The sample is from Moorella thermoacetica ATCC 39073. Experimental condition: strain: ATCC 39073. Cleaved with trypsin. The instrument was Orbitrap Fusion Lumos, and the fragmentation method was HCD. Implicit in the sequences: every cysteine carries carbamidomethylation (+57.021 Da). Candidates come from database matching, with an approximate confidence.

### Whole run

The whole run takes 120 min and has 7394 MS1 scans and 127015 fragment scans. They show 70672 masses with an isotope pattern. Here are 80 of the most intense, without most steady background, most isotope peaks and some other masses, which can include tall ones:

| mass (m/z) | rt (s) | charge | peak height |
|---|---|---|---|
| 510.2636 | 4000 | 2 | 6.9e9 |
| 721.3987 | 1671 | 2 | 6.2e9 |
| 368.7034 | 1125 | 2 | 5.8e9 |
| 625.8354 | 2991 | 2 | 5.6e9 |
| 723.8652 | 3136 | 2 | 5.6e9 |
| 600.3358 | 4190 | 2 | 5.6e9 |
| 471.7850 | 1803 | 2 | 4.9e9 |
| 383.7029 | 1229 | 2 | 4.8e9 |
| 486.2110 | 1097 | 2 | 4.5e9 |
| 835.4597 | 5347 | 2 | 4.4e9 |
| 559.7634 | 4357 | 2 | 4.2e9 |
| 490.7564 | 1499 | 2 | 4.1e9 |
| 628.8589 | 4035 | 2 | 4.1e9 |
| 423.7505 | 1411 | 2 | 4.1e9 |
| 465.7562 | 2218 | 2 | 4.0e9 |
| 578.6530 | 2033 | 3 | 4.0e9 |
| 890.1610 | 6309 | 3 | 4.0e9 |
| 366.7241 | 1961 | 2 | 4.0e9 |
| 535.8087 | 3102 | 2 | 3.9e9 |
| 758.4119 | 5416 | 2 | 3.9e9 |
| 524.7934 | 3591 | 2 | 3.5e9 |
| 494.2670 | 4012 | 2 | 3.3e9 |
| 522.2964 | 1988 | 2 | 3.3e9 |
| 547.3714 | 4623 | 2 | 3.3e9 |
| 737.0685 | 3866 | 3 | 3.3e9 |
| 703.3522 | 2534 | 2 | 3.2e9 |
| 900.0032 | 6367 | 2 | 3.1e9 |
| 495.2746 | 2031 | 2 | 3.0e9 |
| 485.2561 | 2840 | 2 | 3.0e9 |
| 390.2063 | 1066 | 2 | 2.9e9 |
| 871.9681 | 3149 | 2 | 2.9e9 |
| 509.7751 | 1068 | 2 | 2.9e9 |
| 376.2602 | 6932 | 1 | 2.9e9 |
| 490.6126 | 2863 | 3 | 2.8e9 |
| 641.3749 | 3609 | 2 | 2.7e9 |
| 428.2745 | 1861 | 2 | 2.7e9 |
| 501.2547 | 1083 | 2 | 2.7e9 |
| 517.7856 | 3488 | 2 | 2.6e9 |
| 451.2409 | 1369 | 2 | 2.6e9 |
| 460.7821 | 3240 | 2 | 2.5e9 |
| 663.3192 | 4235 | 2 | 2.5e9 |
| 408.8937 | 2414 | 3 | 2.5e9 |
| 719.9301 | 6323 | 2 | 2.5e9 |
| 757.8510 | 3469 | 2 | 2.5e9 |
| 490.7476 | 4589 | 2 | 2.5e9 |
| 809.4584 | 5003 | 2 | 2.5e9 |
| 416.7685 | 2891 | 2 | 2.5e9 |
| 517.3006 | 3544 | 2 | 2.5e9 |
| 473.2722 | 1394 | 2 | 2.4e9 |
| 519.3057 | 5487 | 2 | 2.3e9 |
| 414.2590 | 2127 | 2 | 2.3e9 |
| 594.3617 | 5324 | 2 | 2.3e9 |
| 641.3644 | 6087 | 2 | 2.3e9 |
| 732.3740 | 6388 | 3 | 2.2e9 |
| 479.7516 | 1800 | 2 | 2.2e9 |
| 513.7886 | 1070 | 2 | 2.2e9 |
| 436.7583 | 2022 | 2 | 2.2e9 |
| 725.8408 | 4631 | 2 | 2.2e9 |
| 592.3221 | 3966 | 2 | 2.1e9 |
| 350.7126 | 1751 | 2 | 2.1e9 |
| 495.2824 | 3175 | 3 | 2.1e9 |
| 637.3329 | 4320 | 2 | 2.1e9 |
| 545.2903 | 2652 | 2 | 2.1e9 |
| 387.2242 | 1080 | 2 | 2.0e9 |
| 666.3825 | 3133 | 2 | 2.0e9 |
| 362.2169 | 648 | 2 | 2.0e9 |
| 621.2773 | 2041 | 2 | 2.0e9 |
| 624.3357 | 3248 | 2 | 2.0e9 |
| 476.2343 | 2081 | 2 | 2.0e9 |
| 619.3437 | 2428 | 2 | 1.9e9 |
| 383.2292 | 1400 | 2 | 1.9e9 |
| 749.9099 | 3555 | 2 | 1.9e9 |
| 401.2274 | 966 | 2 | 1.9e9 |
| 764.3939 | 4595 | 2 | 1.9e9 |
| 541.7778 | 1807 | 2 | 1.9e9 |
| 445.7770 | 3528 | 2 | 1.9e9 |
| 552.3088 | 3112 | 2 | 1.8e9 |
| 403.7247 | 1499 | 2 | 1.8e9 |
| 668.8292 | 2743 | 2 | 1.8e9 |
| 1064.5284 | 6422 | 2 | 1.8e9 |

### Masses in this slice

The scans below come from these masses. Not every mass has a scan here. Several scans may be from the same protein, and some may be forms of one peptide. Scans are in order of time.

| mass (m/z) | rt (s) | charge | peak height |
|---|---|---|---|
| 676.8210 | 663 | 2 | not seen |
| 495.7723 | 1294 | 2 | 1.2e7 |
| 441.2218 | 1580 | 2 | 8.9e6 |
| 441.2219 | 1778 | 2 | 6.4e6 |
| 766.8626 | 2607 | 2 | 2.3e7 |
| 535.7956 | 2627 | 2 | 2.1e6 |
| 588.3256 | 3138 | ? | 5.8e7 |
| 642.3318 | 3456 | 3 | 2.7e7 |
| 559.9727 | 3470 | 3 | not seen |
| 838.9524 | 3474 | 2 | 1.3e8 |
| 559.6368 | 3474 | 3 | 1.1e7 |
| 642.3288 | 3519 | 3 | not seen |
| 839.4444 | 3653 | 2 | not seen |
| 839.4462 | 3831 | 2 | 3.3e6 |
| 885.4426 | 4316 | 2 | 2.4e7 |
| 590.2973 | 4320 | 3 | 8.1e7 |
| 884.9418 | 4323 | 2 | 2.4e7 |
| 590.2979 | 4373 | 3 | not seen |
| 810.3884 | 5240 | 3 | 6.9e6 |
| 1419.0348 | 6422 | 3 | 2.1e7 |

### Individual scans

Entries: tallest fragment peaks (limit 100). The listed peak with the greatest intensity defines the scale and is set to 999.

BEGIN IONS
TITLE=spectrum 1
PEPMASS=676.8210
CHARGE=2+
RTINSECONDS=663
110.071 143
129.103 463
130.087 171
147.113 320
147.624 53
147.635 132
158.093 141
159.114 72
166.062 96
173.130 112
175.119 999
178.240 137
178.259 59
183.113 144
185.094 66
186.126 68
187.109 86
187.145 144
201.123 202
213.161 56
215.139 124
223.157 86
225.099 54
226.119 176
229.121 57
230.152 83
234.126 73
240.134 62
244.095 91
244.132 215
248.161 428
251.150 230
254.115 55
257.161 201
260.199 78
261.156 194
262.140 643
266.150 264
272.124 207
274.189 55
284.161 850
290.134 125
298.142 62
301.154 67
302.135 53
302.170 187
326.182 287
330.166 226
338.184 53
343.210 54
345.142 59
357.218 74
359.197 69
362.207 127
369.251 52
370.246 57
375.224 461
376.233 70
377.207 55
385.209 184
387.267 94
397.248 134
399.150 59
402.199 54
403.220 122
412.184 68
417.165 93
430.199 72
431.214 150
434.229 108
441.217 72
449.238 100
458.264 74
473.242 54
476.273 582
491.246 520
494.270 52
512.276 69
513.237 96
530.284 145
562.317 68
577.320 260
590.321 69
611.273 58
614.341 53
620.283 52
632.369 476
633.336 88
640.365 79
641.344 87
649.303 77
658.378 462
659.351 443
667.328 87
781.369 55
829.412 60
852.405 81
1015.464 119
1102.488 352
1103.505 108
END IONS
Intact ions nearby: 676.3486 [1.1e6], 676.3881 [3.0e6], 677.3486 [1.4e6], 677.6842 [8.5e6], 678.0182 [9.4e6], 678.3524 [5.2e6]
Peak identities:
* 110.071 = imm(H)
* 158.093 = y1-NH3
* 175.119 = y1
* 223.157 = a2
* 251.150 = b2
* 338.184 = b3
* 441.217 = y3
* 611.273 = y10-H2O++
* 620.283 = y10++
* 649.303 = y5-H2O
* 667.328 = y5
* 781.369 = y6
* 852.405 = y7
* 1015.464 = y8
* 1102.488 = y9
Assignment: LHSYANPEHER
P(correct): 99%

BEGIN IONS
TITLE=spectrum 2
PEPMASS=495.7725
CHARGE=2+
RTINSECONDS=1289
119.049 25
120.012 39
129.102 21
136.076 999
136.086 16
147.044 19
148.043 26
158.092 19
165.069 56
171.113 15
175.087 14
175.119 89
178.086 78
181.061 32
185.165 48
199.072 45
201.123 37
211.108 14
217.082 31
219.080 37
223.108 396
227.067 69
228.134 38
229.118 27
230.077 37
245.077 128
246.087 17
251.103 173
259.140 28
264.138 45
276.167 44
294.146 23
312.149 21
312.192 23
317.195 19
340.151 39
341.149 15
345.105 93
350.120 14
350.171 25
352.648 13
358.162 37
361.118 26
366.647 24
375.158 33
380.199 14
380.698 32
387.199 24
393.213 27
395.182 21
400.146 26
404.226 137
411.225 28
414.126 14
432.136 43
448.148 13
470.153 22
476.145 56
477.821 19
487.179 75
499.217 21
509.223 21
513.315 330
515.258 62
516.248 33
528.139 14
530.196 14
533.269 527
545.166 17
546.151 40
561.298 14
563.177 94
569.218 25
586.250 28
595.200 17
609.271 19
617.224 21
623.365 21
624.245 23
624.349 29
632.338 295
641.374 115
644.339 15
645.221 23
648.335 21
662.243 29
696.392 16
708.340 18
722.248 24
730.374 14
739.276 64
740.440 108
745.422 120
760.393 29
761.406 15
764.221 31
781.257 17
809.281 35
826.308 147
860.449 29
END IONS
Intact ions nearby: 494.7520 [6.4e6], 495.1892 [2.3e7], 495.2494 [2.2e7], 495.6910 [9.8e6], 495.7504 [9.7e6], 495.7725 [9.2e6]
Peak identities:
* 136.076 = imm(Y)
* 158.092 = y1-NH3
* 175.119 = y1
* 223.108 = a2
* 251.103 = b2
* 317.195 = y3
* 350.171 = b3
* 513.315 = y5
* 624.349 = y6-NH3
* 641.374 = y6
* 740.440 = y7
Assignment: SYVQPVAAR
P(correct): 95%

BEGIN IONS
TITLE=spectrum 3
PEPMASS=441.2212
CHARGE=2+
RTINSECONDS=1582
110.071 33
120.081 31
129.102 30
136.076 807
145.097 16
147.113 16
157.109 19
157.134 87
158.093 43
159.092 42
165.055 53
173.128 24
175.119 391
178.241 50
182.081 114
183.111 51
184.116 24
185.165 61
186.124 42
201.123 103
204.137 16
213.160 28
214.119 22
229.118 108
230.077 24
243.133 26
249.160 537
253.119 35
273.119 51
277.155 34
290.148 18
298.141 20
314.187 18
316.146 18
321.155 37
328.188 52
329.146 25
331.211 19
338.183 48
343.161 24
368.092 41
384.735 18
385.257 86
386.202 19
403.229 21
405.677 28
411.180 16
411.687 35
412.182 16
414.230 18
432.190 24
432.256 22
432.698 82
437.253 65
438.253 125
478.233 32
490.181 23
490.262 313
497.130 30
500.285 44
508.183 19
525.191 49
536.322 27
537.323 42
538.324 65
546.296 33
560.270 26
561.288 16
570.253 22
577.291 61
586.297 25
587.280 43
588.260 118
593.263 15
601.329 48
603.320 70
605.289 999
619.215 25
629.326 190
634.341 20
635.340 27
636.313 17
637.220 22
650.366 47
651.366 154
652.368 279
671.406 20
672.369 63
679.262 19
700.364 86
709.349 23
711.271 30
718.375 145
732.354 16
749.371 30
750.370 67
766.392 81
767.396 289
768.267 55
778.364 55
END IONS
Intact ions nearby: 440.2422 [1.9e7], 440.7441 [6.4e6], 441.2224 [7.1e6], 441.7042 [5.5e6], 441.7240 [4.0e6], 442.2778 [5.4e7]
Peak identities:
* 136.076 = imm(Y)
* 157.109 = y1-H2O
* 158.093 = y1-NH3
* 173.128 = internal SL-CO
* 175.119 = y1
* 201.123 = internal SL
* 249.160 = a2
* 273.119 = y2-NH3
* 277.155 = b2
* 290.148 = y2
* 386.202 = y3-NH3
* 403.229 = y3
* 490.262 = y4
* 587.280 = y5-H2O
* 588.260 = y5-NH3
* 605.289 = y5
* 700.364 = y6-H2O
* 718.375 = y6
Assignment: YIDSLDR
P(correct): 99%
Probably mixed in: LDNVVYR/2 at m/z 439.74, with b2 229.118, y2 338.183, b3 343.161, y3 437.253, y4 536.322, y5 650.366

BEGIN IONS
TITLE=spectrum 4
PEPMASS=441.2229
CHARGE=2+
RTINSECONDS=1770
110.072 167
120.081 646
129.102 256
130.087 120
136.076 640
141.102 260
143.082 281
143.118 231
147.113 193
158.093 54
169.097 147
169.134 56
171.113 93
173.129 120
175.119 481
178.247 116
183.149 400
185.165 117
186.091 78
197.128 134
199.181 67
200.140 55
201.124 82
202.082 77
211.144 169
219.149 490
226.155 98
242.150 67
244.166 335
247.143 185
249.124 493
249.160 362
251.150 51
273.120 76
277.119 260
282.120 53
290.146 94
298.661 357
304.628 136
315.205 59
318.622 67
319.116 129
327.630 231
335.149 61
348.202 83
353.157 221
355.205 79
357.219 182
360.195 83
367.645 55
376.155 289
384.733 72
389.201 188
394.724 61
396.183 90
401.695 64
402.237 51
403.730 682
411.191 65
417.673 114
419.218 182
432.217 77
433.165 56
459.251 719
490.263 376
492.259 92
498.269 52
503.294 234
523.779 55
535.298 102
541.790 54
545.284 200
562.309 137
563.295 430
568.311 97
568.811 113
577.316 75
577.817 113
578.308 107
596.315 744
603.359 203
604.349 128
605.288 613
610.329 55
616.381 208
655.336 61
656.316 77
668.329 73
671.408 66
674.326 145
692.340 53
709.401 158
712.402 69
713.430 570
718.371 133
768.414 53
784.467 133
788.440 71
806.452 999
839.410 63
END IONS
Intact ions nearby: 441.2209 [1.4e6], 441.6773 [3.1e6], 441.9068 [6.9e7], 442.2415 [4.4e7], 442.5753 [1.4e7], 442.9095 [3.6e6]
The same precursor as scan 3, but 3 min later. The peaks in common include scan 3's y1, y2, y4, y5 and y6.
Peak identities:
* 136.076 = imm(Y)
* 158.093 = y1-NH3
* 175.119 = y1
* 249.160 = a2
* 273.120 = y2-NH3
* 290.146 = y2
* 432.217 = p-H2O++
* 490.263 = y4
* 605.288 = y5
* 718.371 = y6
Assignment: YIDSLDR
P(correct): 99%
Probably mixed in: AAVFEPIHGSAPK/3 at m/z 441.91, with b2 143.082, y1 147.113, b3 242.150, y2 244.166, y3 315.205, y4 402.237, y6 596.315, y7 709.401, y8 806.452

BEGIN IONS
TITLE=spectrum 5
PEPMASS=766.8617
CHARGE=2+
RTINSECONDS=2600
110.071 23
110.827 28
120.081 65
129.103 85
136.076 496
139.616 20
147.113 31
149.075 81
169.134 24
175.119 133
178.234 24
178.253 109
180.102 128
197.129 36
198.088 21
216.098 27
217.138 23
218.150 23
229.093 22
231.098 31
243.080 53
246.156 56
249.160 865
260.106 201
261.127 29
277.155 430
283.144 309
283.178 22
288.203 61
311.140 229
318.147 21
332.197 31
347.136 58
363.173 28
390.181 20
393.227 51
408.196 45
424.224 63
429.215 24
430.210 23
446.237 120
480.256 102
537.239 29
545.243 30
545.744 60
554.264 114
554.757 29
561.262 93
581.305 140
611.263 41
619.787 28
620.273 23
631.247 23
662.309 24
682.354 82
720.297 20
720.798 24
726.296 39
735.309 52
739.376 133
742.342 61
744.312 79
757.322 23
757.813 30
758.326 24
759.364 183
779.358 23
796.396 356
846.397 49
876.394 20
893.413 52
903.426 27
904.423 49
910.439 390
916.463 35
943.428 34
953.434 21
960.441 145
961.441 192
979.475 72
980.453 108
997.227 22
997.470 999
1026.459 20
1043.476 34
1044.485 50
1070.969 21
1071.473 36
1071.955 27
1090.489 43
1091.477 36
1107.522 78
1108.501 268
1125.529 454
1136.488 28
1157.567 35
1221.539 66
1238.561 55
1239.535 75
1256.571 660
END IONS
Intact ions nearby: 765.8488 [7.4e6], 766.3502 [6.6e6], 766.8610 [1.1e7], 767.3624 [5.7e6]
Peak identities:
* 120.081 = imm(F)
* 136.076 = imm(Y)
* 175.119 = y1
* 198.088 = internal QS-H2O
* 216.098 = internal QS
* 229.093 = internal NGG
* 246.156 = y2
* 249.160 = a2
* 260.106 = internal MQ
* 277.155 = b2
* 390.181 = b3-H2O
* 393.227 = y3
* 408.196 = b3
* 480.256 = y4
* 554.264 = y11-H2O++
* 554.757 = y11-NH3++
* 581.305 = y5
* 619.787 = y12-H2O++
* 620.273 = y12-NH3++
* 682.354 = y6
* 720.297 = b6-NH3
* 739.376 = y7
* 796.396 = y8
* 893.413 = y9-NH3
* 910.439 = y9
* 980.453 = y10-NH3
* 997.470 = y10
* 1107.522 = y11-H2O
* 1108.501 = y11-NH3
* 1125.529 = y11
* 1238.561 = y12-H2O
* 1239.535 = y12-NH3
* 1256.571 = y12
Assignment: YIMQSNGGTTSFAR
P(correct): 99%
Probably mixed in: YFLM[Oxidation]GGSPTDNNAK/2 at m/z 765.85, with y1 147.113, y2 218.150, b2 311.140, b3 424.224, y4 446.237, y5 561.262, y6 662.309, y7 759.364, y8 846.397, y10 960.441

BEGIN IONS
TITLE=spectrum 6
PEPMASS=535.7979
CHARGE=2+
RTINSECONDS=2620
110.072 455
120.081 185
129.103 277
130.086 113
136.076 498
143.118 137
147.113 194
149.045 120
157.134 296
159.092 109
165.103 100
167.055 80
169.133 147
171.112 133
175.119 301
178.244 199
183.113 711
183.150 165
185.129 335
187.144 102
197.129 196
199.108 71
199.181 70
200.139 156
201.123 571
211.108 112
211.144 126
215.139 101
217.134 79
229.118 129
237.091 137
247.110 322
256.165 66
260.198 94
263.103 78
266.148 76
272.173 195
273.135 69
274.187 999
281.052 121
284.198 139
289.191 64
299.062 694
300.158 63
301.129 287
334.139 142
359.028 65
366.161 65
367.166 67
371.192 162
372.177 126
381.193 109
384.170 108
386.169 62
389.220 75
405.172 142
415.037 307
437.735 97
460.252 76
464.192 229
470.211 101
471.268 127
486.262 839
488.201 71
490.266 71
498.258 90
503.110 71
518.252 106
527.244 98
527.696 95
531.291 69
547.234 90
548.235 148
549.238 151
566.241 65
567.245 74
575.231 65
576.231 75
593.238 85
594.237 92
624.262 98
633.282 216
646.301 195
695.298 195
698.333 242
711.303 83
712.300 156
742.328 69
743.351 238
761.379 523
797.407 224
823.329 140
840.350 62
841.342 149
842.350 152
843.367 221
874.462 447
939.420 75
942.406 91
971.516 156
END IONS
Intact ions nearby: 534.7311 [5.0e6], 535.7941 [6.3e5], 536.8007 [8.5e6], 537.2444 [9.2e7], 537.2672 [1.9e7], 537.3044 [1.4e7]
Peak identities:
* 169.133 = a2
* 175.119 = y1
* 197.129 = b2
* 211.144 = b4-NH3++
* 274.187 = y2
* 381.193 = y6++
* 437.735 = y7++
* 486.262 = y8++
* 488.201 = internal KEDD
* 633.282 = y5
* 698.333 = internal PLKEDD
* 761.379 = y6
* 797.407 = b7
* 874.462 = y7
* 971.516 = y8
Assignment: VPLKEDDVR
P(correct): 99%

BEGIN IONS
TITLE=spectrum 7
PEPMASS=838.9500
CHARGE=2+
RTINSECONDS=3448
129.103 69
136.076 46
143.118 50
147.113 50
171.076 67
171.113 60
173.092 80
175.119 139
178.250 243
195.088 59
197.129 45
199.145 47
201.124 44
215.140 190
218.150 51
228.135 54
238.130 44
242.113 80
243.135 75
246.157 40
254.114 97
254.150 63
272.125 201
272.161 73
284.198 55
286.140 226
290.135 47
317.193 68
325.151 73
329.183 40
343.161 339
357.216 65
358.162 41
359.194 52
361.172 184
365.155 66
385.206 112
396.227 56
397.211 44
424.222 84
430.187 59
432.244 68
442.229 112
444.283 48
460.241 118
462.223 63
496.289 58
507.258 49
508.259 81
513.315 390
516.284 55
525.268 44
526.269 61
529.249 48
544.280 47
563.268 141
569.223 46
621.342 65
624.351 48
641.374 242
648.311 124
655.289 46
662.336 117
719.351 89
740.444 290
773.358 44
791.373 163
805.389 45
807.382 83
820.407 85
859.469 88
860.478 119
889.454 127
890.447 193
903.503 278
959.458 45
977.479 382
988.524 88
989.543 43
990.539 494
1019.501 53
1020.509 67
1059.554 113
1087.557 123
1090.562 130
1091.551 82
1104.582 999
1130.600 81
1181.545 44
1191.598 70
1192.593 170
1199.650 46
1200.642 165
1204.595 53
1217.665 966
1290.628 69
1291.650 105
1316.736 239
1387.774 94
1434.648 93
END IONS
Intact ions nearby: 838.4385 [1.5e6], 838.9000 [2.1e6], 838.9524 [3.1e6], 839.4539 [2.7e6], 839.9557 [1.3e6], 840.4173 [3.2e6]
Compared with scan 2, this peptide measures about 686.36 Da heavier. The peaks in common include that scan's y1, y3, y5, y6 and y7.
Peak identities:
* 136.076 = imm(Y)
* 143.118 = internal AV-CO
* 171.076 = b2-H2O
* 171.113 = internal AV
* 173.092 = internal TA
* 175.119 = y1
* 197.129 = internal PV
* 228.135 = internal LN
* 246.157 = y2
* 254.150 = internal TAV-H2O
* 272.125 = b3-H2O
* 272.161 = internal TAV
* 284.198 = internal AVL
* 290.135 = b3
* 317.193 = y3
* 343.161 = b4-H2O
* 359.194 = internal STAV
* 361.172 = b4
* 396.227 = internal QPVA
* 432.244 = a5
* 442.229 = b5-H2O
* 460.241 = b5
* 496.289 = y5-NH3
* 513.315 = y5
* 544.280 = y10-NH3++
* 624.351 = y6-NH3
* 641.374 = y6
* 740.444 = y7
* 903.503 = y8
* 990.539 = y9
* 1019.501 = b10-NH3
* 1020.509 = b10-NH3 isotope
* 1087.557 = y10-NH3
* 1104.582 = y10
* 1199.650 = y11-H2O
* 1200.642 = y11-NH3
* 1217.665 = y11
* 1316.736 = y12
* 1387.774 = y13
Assignment: TSTAVLNSYVQPVAAR
P(correct): 99%
Probably mixed in: LEDNNLSVEVTDEAK/2 at m/z 838.40, with y1 147.113, y2 218.150, b2 243.135, b3 358.162, y4 462.223, y5 563.268, y6 662.336, y8 890.447, y9 977.479, y10 1090.562

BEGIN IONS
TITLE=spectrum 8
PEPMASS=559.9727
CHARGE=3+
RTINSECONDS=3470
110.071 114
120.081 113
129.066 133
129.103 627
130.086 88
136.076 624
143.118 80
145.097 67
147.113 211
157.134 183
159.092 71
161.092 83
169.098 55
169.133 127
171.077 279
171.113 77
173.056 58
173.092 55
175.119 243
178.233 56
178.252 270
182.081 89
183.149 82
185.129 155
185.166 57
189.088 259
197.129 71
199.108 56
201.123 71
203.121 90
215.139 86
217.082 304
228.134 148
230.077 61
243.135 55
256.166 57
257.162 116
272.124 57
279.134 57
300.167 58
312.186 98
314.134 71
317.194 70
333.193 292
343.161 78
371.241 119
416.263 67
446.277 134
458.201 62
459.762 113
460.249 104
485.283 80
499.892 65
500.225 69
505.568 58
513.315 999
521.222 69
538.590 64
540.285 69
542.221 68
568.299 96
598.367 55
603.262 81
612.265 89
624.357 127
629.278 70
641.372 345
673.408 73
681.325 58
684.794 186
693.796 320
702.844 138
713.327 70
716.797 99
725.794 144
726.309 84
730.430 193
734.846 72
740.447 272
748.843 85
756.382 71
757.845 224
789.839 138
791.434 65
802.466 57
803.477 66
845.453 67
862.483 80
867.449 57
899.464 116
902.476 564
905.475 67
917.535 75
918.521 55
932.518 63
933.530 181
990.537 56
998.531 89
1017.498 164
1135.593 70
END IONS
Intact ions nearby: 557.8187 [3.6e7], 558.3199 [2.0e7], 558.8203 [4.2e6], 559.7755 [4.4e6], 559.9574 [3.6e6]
Peak identities:
* 136.076 = imm(Y)
* 161.092 = a2
* 171.077 = b2-H2O
* 175.119 = y1
* 189.088 = b2
* 257.162 = y5++
* 272.124 = b3-H2O
* 300.167 = y3-NH3
* 317.194 = y3
* 343.161 = b4-H2O
* 416.263 = y4
* 513.315 = y5
* 641.372 = y6
* 740.447 = y7
* 990.537 = y9
Assignment: TSTAVLNSYVQPVAAR picked at isotope +1
P(correct): 99%

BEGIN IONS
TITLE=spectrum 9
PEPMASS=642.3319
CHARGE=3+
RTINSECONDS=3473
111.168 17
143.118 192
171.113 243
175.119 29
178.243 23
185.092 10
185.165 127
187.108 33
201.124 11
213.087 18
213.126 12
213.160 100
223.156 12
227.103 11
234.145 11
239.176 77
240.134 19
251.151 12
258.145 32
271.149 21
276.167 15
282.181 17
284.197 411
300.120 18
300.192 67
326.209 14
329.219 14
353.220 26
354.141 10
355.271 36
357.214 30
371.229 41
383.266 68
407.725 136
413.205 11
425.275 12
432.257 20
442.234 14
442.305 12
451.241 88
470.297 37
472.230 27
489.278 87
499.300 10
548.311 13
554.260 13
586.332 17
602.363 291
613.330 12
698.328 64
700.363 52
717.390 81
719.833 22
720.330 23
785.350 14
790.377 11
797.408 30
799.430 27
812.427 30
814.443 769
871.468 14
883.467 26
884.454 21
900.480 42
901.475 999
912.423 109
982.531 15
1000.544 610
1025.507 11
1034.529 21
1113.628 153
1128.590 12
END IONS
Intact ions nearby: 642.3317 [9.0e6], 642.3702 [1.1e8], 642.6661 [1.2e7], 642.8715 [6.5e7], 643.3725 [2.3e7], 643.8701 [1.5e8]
Peak identities:
* 234.145 = y2
* 329.219 = y3-H2O
* 442.234 = y8-NH3++
* 472.230 = b3
* 613.330 = y5
* 698.328 = b5
* 700.363 = y6
* 799.430 = y7
* 900.480 = y8
* 912.423 = b7
* 1025.507 = b8
* 1128.590 = y10
Assignment: REWPEVDITVSHEISK
P(correct): 90%
Probably mixed in: AVIVSPDLGGVTR/2 at m/z 642.37, with b2 171.113, y1 175.119, y2 276.167, b3 284.197, b4 383.266, y4 432.257, b5 470.297, y5 489.278, y6 602.363, y7 717.390, y8 814.443, y9 901.475, y10 1000.544, y11 1113.628

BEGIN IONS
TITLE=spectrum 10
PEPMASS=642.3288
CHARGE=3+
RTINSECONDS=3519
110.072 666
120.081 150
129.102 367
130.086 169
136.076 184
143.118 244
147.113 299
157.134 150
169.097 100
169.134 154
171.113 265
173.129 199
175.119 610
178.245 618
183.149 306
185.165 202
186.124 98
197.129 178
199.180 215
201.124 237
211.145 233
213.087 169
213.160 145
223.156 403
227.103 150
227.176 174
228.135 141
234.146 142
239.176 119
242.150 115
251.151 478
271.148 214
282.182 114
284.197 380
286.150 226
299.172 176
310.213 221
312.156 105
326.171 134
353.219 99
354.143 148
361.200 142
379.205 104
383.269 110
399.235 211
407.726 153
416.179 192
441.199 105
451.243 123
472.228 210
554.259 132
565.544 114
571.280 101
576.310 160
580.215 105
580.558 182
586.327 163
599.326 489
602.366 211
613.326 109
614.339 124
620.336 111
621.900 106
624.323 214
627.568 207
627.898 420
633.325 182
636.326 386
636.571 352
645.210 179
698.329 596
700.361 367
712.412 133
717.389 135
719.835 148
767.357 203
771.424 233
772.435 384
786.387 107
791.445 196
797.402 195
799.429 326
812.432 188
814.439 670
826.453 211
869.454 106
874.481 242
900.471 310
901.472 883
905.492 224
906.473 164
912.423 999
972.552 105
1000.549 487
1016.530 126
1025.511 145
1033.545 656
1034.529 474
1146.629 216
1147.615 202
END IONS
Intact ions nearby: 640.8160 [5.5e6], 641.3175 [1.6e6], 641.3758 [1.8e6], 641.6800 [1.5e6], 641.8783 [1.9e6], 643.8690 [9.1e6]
The same precursor as scan 9. Shared peaks include scan 9's b5, b7, b8, y2, y5, y6, y7 and y8.
Peak identities:
* 110.072 = imm(H)
* 129.102 = y1-H2O
* 130.086 = y1-NH3
* 147.113 = y1
* 234.146 = y2
* 286.150 = b2
* 326.171 = internal PEV
* 354.143 = internal SHE
* 441.199 = internal PEVD
* 472.228 = b3
* 613.326 = y5
* 614.339 = y11++
* 636.326 = p-H2O+++
* 698.329 = b5
* 700.361 = y6
* 797.402 = b6
* 799.429 = y7
* 900.471 = y8
* 912.423 = b7
* 1025.511 = b8
Assignment: REWPEVDITVSHEISK
P(correct): 99%
Probably mixed in: AVIVSPDLGGVTR/2 at m/z 642.37, with b2 171.113, y1 175.119, b3 284.197, b4 383.269, y6 602.366, y7 717.389, y8 814.439, y9 901.472, y10 1000.549

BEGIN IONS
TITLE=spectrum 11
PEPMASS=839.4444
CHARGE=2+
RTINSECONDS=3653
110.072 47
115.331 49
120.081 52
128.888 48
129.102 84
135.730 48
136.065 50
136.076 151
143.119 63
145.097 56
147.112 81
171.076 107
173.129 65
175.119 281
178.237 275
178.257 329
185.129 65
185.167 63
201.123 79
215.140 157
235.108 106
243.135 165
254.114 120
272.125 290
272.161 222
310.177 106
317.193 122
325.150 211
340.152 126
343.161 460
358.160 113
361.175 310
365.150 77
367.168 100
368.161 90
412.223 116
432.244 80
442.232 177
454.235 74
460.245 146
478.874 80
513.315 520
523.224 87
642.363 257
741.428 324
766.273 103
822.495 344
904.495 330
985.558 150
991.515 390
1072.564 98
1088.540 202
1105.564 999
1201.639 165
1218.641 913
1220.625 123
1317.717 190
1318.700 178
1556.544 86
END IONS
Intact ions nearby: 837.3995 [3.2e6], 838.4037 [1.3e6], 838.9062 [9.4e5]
Compared with scan 7, this peptide measures about 0.99 Da heavier. Shared peaks include that scan's b4, b5, y1, y3 and y5. Moved by the same mass: that scan's y6 to 642.363, y7 to 741.428, y8 to 904.495, y9 to 991.515, y10 to 1105.564.
Peak identities:
* 136.076 = imm(Y)
* 171.076 = b2-H2O
* 175.119 = y1
* 272.125 = b3-H2O
* 272.161 = internal TAV
* 317.193 = y3
* 343.161 = b4-H2O
* 361.175 = b4
* 432.244 = a5
* 442.232 = b5-H2O
* 460.245 = b5
* 513.315 = y5
* 642.363 = y6
* 741.428 = y7
* 904.495 = y8
* 991.515 = y9
* 1088.540 = y10-NH3
* 1105.564 = y10
* 1201.639 = y11-NH3
* 1218.641 = y11
* 1317.717 = y12
Assignment: TSTAVLNSYVQ[Deamidated]PVAAR
P(correct): 99%

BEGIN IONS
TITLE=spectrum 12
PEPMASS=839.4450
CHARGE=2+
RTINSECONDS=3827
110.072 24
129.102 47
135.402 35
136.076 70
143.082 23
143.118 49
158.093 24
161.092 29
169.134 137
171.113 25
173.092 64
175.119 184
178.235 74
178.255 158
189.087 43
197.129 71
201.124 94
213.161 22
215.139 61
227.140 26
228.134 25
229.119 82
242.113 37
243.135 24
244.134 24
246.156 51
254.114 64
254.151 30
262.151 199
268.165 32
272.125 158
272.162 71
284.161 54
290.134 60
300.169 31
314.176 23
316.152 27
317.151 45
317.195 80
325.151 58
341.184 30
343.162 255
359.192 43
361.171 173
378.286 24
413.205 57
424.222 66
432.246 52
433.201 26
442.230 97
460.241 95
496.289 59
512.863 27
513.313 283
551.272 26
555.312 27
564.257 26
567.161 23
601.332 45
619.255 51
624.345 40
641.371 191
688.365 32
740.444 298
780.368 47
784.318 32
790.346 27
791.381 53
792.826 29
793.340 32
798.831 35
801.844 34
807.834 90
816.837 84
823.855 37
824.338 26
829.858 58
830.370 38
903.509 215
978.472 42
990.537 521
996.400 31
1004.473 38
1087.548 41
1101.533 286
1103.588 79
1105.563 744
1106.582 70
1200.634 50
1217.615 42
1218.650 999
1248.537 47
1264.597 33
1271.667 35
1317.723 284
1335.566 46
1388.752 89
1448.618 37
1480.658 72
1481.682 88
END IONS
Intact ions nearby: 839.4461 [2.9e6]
The same precursor as scan 11, but 3 min later. A modification may sit on another residue here, which would move the fragments between the two sites. Shared peaks include scan 11's b4, b5, y1, y3, y5, y10, y11 and y12.
Peak identities:
* 136.076 = imm(Y)
* 143.082 = internal AA
* 143.118 = internal AV-CO
* 158.093 = y1-NH3
* 161.092 = a2
* 169.134 = internal PV-CO
* 171.113 = internal AV
* 173.092 = internal TA
* 175.119 = y1
* 189.087 = b2
* 197.129 = internal PV
* 201.124 = internal LN[Deamidated]-CO
* 213.161 = internal VL
* 228.134 = internal VQ
* 229.119 = internal LN[Deamidated]
* 246.156 = y2
* 254.151 = internal TAV-H2O
* 268.165 = internal PVA
* 272.125 = b3-H2O
* 272.162 = internal TAV
* 290.134 = b3
* 300.169 = y3-NH3
* 316.152 = internal LN[Deamidated]S
* 317.195 = y3
* 343.162 = b4-H2O
* 359.192 = internal STAV
* 361.171 = b4
* 432.246 = a5
* 442.230 = b5-H2O
* 460.241 = b5
* 496.289 = y5-NH3
* 513.313 = y5
* 555.312 = b6-H2O
* 624.345 = y6-NH3
* 641.371 = y6
* 740.444 = y7
* 903.509 = y8
* 990.537 = y9
* 1087.548 = y10-H2O
* 1105.563 = y10
* 1200.634 = y11-H2O
* 1218.650 = y11
* 1317.723 = y12
* 1388.752 = y13
Assignment: TSTAVLN[Deamidated]SYVQPVAAR
P(correct): 99%

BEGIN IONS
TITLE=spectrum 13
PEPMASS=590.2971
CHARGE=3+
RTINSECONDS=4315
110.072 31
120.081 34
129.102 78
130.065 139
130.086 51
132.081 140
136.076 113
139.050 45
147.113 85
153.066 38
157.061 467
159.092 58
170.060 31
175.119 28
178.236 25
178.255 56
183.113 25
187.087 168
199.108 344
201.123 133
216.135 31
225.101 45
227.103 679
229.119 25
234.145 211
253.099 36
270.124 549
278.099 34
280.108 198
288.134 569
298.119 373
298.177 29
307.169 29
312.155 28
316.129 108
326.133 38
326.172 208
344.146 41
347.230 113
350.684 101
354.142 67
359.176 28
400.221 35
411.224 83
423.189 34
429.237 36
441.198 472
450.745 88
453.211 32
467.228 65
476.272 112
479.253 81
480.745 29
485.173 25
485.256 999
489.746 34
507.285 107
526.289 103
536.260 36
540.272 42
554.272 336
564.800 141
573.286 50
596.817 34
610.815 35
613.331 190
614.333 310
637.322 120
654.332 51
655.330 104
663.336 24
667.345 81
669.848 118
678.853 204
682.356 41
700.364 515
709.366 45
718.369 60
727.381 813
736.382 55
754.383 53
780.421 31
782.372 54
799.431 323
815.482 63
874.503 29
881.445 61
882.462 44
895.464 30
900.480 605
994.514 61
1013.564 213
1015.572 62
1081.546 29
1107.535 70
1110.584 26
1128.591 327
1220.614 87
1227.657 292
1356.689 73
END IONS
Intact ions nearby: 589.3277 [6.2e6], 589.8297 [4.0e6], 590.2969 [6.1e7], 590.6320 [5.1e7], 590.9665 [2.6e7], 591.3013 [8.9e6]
Against scan 10, this peptide measures about 156.10 Da lighter. Shared peaks include that scan's y1, y2, y5, y6, y7, y8 and y11++. Shifted by that mass: that scan's b3 to 316.129 (b2 here).
Peak identities:
* 110.072 = imm(H)
* 129.102 = y1-H2O
* 130.086 = y1-NH3
* 147.113 = y1
* 159.092 = imm(W)
* 183.113 = internal TV-H2O
* 199.108 = internal PE-CO
* 201.123 = internal TV
* 216.135 = y2-H2O
* 225.101 = internal SH
* 227.103 = internal PE
* 229.119 = internal EV
* 234.145 = y2
* 288.134 = a2
* 298.119 = b2-H2O
* 307.169 = y5++
* 316.129 = b2
* 326.133 = internal EVD-H2O
* 326.172 = internal PEV
* 344.146 = internal EVD
* 347.230 = y3
* 350.684 = y6++
* 354.142 = internal SHE
* 400.221 = y7++
* 429.237 = internal VDIT
* 441.198 = internal PEVD
* 450.745 = y8++
* 453.211 = internal VSHE
* 467.228 = internal SHEI
* 476.272 = y4
* 485.256 = y13+++
* 507.285 = y9++
* 564.800 = y10++
* 613.331 = y5
* 614.333 = y11++
* 655.330 = internal PEVDIT
* 669.848 = y12-H2O++
* 678.853 = y12++
* 682.356 = y6-H2O
* 700.364 = y6
* 718.369 = y13-H2O++
* 727.381 = y13++
* 799.431 = y7
* 882.462 = y8-H2O
* 900.480 = y8
* 1013.564 = y9
* 1110.584 = y10-H2O
* 1128.591 = y10
* 1227.657 = y11
Assignment: EWPEVDITVSHEISK
P(correct): 99%

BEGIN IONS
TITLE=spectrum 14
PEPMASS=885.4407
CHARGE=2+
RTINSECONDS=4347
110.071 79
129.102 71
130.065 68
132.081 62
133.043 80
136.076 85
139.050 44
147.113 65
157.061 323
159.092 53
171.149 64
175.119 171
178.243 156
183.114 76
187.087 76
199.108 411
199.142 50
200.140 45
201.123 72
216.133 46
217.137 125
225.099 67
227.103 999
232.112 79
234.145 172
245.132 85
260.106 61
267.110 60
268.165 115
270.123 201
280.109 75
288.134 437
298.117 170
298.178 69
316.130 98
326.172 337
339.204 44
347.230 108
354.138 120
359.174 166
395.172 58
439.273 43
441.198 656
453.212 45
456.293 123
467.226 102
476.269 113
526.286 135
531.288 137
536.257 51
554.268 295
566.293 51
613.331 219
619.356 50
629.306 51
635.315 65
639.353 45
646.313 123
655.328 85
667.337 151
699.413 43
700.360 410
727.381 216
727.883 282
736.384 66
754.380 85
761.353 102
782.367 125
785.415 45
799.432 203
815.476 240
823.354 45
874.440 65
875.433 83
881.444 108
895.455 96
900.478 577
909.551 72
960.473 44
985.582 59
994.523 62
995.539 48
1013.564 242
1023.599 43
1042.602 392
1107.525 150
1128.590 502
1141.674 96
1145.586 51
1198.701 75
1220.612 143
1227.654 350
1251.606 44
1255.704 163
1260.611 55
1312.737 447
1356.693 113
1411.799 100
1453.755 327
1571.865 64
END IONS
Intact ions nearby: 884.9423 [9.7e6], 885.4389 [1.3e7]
Peak identities:
* 110.071 = imm(H)
* 129.102 = y1-H2O
* 147.113 = y1
* 159.092 = imm(W)
* 216.133 = y2-H2O
* 234.145 = y2
* 288.134 = a2
* 298.117 = b2-H2O
* 316.130 = b2
* 326.172 = internal PEV
* 347.230 = y3
* 395.172 = b3-H2O
* 441.198 = internal PEVD
* 453.212 = internal VSHE
* 467.226 = internal SHEI
* 476.269 = y4
* 613.331 = y5
* 655.328 = internal PEVDIT
* 700.360 = y6
* 727.381 = y13++
* 727.883 = y13++ isotope
* 799.432 = y7
* 900.478 = y8
* 1013.564 = y9
* 1128.590 = y10
* 1227.654 = y11
* 1356.693 = y12
* 1453.755 = y13
Assignment: EWPEVDITVSHEISK picked at isotope +1
P(correct): 99%

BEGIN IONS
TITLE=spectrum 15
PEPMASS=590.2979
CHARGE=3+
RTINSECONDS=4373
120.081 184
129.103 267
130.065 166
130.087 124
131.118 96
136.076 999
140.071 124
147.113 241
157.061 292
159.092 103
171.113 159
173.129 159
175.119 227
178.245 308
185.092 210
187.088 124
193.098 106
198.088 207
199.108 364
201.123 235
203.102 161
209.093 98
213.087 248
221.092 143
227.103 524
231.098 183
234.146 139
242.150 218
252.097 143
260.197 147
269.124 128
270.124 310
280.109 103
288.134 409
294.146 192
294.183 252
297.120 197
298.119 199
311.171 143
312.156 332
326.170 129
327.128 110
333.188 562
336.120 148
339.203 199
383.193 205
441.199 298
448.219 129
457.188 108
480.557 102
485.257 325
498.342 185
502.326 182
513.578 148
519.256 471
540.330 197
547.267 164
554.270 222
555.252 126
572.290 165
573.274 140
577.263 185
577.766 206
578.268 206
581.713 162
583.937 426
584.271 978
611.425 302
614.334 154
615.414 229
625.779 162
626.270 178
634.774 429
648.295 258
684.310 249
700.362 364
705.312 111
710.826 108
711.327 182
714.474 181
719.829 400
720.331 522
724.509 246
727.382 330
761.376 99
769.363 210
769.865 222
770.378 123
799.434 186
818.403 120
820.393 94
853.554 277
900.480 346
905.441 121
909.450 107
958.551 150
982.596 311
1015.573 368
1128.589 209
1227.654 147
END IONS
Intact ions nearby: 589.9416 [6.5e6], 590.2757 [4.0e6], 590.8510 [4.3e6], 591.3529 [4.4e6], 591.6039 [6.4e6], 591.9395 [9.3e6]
Same precursor as scan 13. The peaks in common include that scan's y6, y7, y8, y10, y11, y11++, y13++ and y13+++.
Peak identities:
* 129.103 = y1-H2O
* 130.087 = y1-NH3
* 147.113 = y1
* 159.092 = imm(W)
* 234.146 = y2
* 288.134 = a2
* 298.119 = b2-H2O
* 485.257 = y13+++
* 614.334 = y11++
* 700.362 = y6
* 727.382 = y13++
* 799.434 = y7
* 900.480 = y8
* 1128.589 = y10
* 1227.654 = y11
Assignment: EWPEVDITVSHEISK
P(correct): 90%

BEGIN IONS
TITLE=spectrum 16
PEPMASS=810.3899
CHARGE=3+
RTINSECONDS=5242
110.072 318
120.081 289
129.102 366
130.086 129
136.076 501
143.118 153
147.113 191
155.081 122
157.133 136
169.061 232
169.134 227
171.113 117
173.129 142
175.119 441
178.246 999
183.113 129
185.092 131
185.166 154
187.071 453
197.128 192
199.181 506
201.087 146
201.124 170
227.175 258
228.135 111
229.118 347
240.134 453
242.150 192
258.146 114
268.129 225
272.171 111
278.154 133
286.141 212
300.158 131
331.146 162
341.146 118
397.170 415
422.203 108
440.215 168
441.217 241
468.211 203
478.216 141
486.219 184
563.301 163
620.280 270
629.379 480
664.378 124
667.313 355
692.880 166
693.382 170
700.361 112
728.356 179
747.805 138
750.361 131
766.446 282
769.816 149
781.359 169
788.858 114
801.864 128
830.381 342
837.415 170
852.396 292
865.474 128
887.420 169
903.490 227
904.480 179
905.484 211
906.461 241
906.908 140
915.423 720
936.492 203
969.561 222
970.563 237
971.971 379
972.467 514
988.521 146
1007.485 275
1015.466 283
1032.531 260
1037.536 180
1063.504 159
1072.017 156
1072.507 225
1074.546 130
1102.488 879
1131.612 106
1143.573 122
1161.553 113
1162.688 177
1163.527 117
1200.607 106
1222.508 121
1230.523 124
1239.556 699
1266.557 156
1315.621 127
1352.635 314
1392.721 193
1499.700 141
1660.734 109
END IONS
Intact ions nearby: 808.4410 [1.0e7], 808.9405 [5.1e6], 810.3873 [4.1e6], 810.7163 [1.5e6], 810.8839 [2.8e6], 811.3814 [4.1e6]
Peak identities:
* 110.072 = imm(H)
* 120.081 = imm(F)
* 136.076 = imm(Y)
* 143.118 = internal IG-CO
* 169.061 = b2-H2O
* 171.113 = internal IG
* 175.119 = y1
* 187.071 = b2
* 201.087 = internal EA
* 201.124 = internal VE-CO
* 229.118 = internal VE
* 242.150 = internal AIG
* 258.146 = a3
* 268.129 = b3-H2O
* 286.141 = b3
* 300.158 = internal VEA
* 331.146 = internal GIC
* 341.146 = internal NPE
* 397.170 = b4-H2O
* 441.217 = y3
* 468.211 = b5-H2O
* 478.216 = internal GICF
* 486.219 = b5
* 620.280 = y10++
* 667.313 = y5
* 750.361 = y12++
* 781.359 = y6
* 830.381 = y13++
* 852.396 = y7
* 906.908 = y15-NH3++
* 915.423 = y15++
* 971.971 = y16++
* 972.467 = y16++ isotope
* 1007.485 = y17++
* 1015.466 = y8
* 1063.504 = y18-NH3++
* 1072.017 = y18++
* 1102.488 = y9
* 1222.508 = y10-NH3
* 1239.556 = y10
* 1352.635 = y11
* 1499.700 = y12
Assignment: EGVEAIGICFLHSYANPEHER picked at isotope +1
P(correct): 90%

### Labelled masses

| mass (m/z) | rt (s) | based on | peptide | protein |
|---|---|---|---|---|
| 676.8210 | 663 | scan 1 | LHSYANPEHER | 5-oxoprolinase (ATP-hydrolyzing) (Q2RH24) |
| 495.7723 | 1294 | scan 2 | SYVQPVAAR | 5-oxoprolinase (ATP-hydrolyzing) (Q2RH24) |
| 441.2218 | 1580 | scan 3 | YIDSLDR | 5-oxoprolinase (ATP-hydrolyzing) (Q2RH24) |
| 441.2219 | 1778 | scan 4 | YIDSLDR | 5-oxoprolinase (ATP-hydrolyzing) (Q2RH24) |
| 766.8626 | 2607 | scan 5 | YIMQSNGGTTSFAR | 5-oxoprolinase (ATP-hydrolyzing) (Q2RH24) |
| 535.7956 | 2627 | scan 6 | VPLKEDDVR | 5-oxoprolinase (ATP-hydrolyzing) (Q2RH24) |
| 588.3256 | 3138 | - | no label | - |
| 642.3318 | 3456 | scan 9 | REWPEVDITVSHEISK | 5-oxoprolinase (ATP-hydrolyzing) (Q2RH24) |
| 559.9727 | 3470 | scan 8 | TSTAVLNSYVQPVAAR picked at isotope +1 | 5-oxoprolinase (ATP-hydrolyzing) (Q2RH24) |
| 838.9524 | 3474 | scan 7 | TSTAVLNSYVQPVAAR | 5-oxoprolinase (ATP-hydrolyzing) (Q2RH24) |
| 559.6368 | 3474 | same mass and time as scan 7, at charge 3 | TSTAVLNSYVQPVAAR | 5-oxoprolinase (ATP-hydrolyzing) (Q2RH24) |
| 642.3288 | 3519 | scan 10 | REWPEVDITVSHEISK | 5-oxoprolinase (ATP-hydrolyzing) (Q2RH24) |
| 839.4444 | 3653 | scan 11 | TSTAVLNSYVQ[Deamidated]PVAAR | 5-oxoprolinase (ATP-hydrolyzing) (Q2RH24) |
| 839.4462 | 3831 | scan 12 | TSTAVLN[Deamidated]SYVQPVAAR | 5-oxoprolinase (ATP-hydrolyzing) (Q2RH24) |
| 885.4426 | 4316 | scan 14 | EWPEVDITVSHEISK picked at isotope +1 | 5-oxoprolinase (ATP-hydrolyzing) (Q2RH24) |
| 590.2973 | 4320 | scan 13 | EWPEVDITVSHEISK | 5-oxoprolinase (ATP-hydrolyzing) (Q2RH24) |
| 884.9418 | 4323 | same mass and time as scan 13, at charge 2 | EWPEVDITVSHEISK | 5-oxoprolinase (ATP-hydrolyzing) (Q2RH24) |
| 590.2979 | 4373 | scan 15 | EWPEVDITVSHEISK | 5-oxoprolinase (ATP-hydrolyzing) (Q2RH24) |
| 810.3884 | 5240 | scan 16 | EGVEAIGICFLHSYANPEHER picked at isotope +1 | 5-oxoprolinase (ATP-hydrolyzing) (Q2RH24) |
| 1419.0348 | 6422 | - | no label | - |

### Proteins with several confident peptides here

- Scans 1, 2, 3, 4, 5, 6, 7, 8, 9, 10, 11, 12, 13, 14, 15 and 16: 9 peptides of 5-oxoprolinase (ATP-hydrolyzing) (Moth_1967, Q2RH24). These scans cover residues 130-138, 147-167, 175-190, 198-220 and 232-245 of its 683 residues.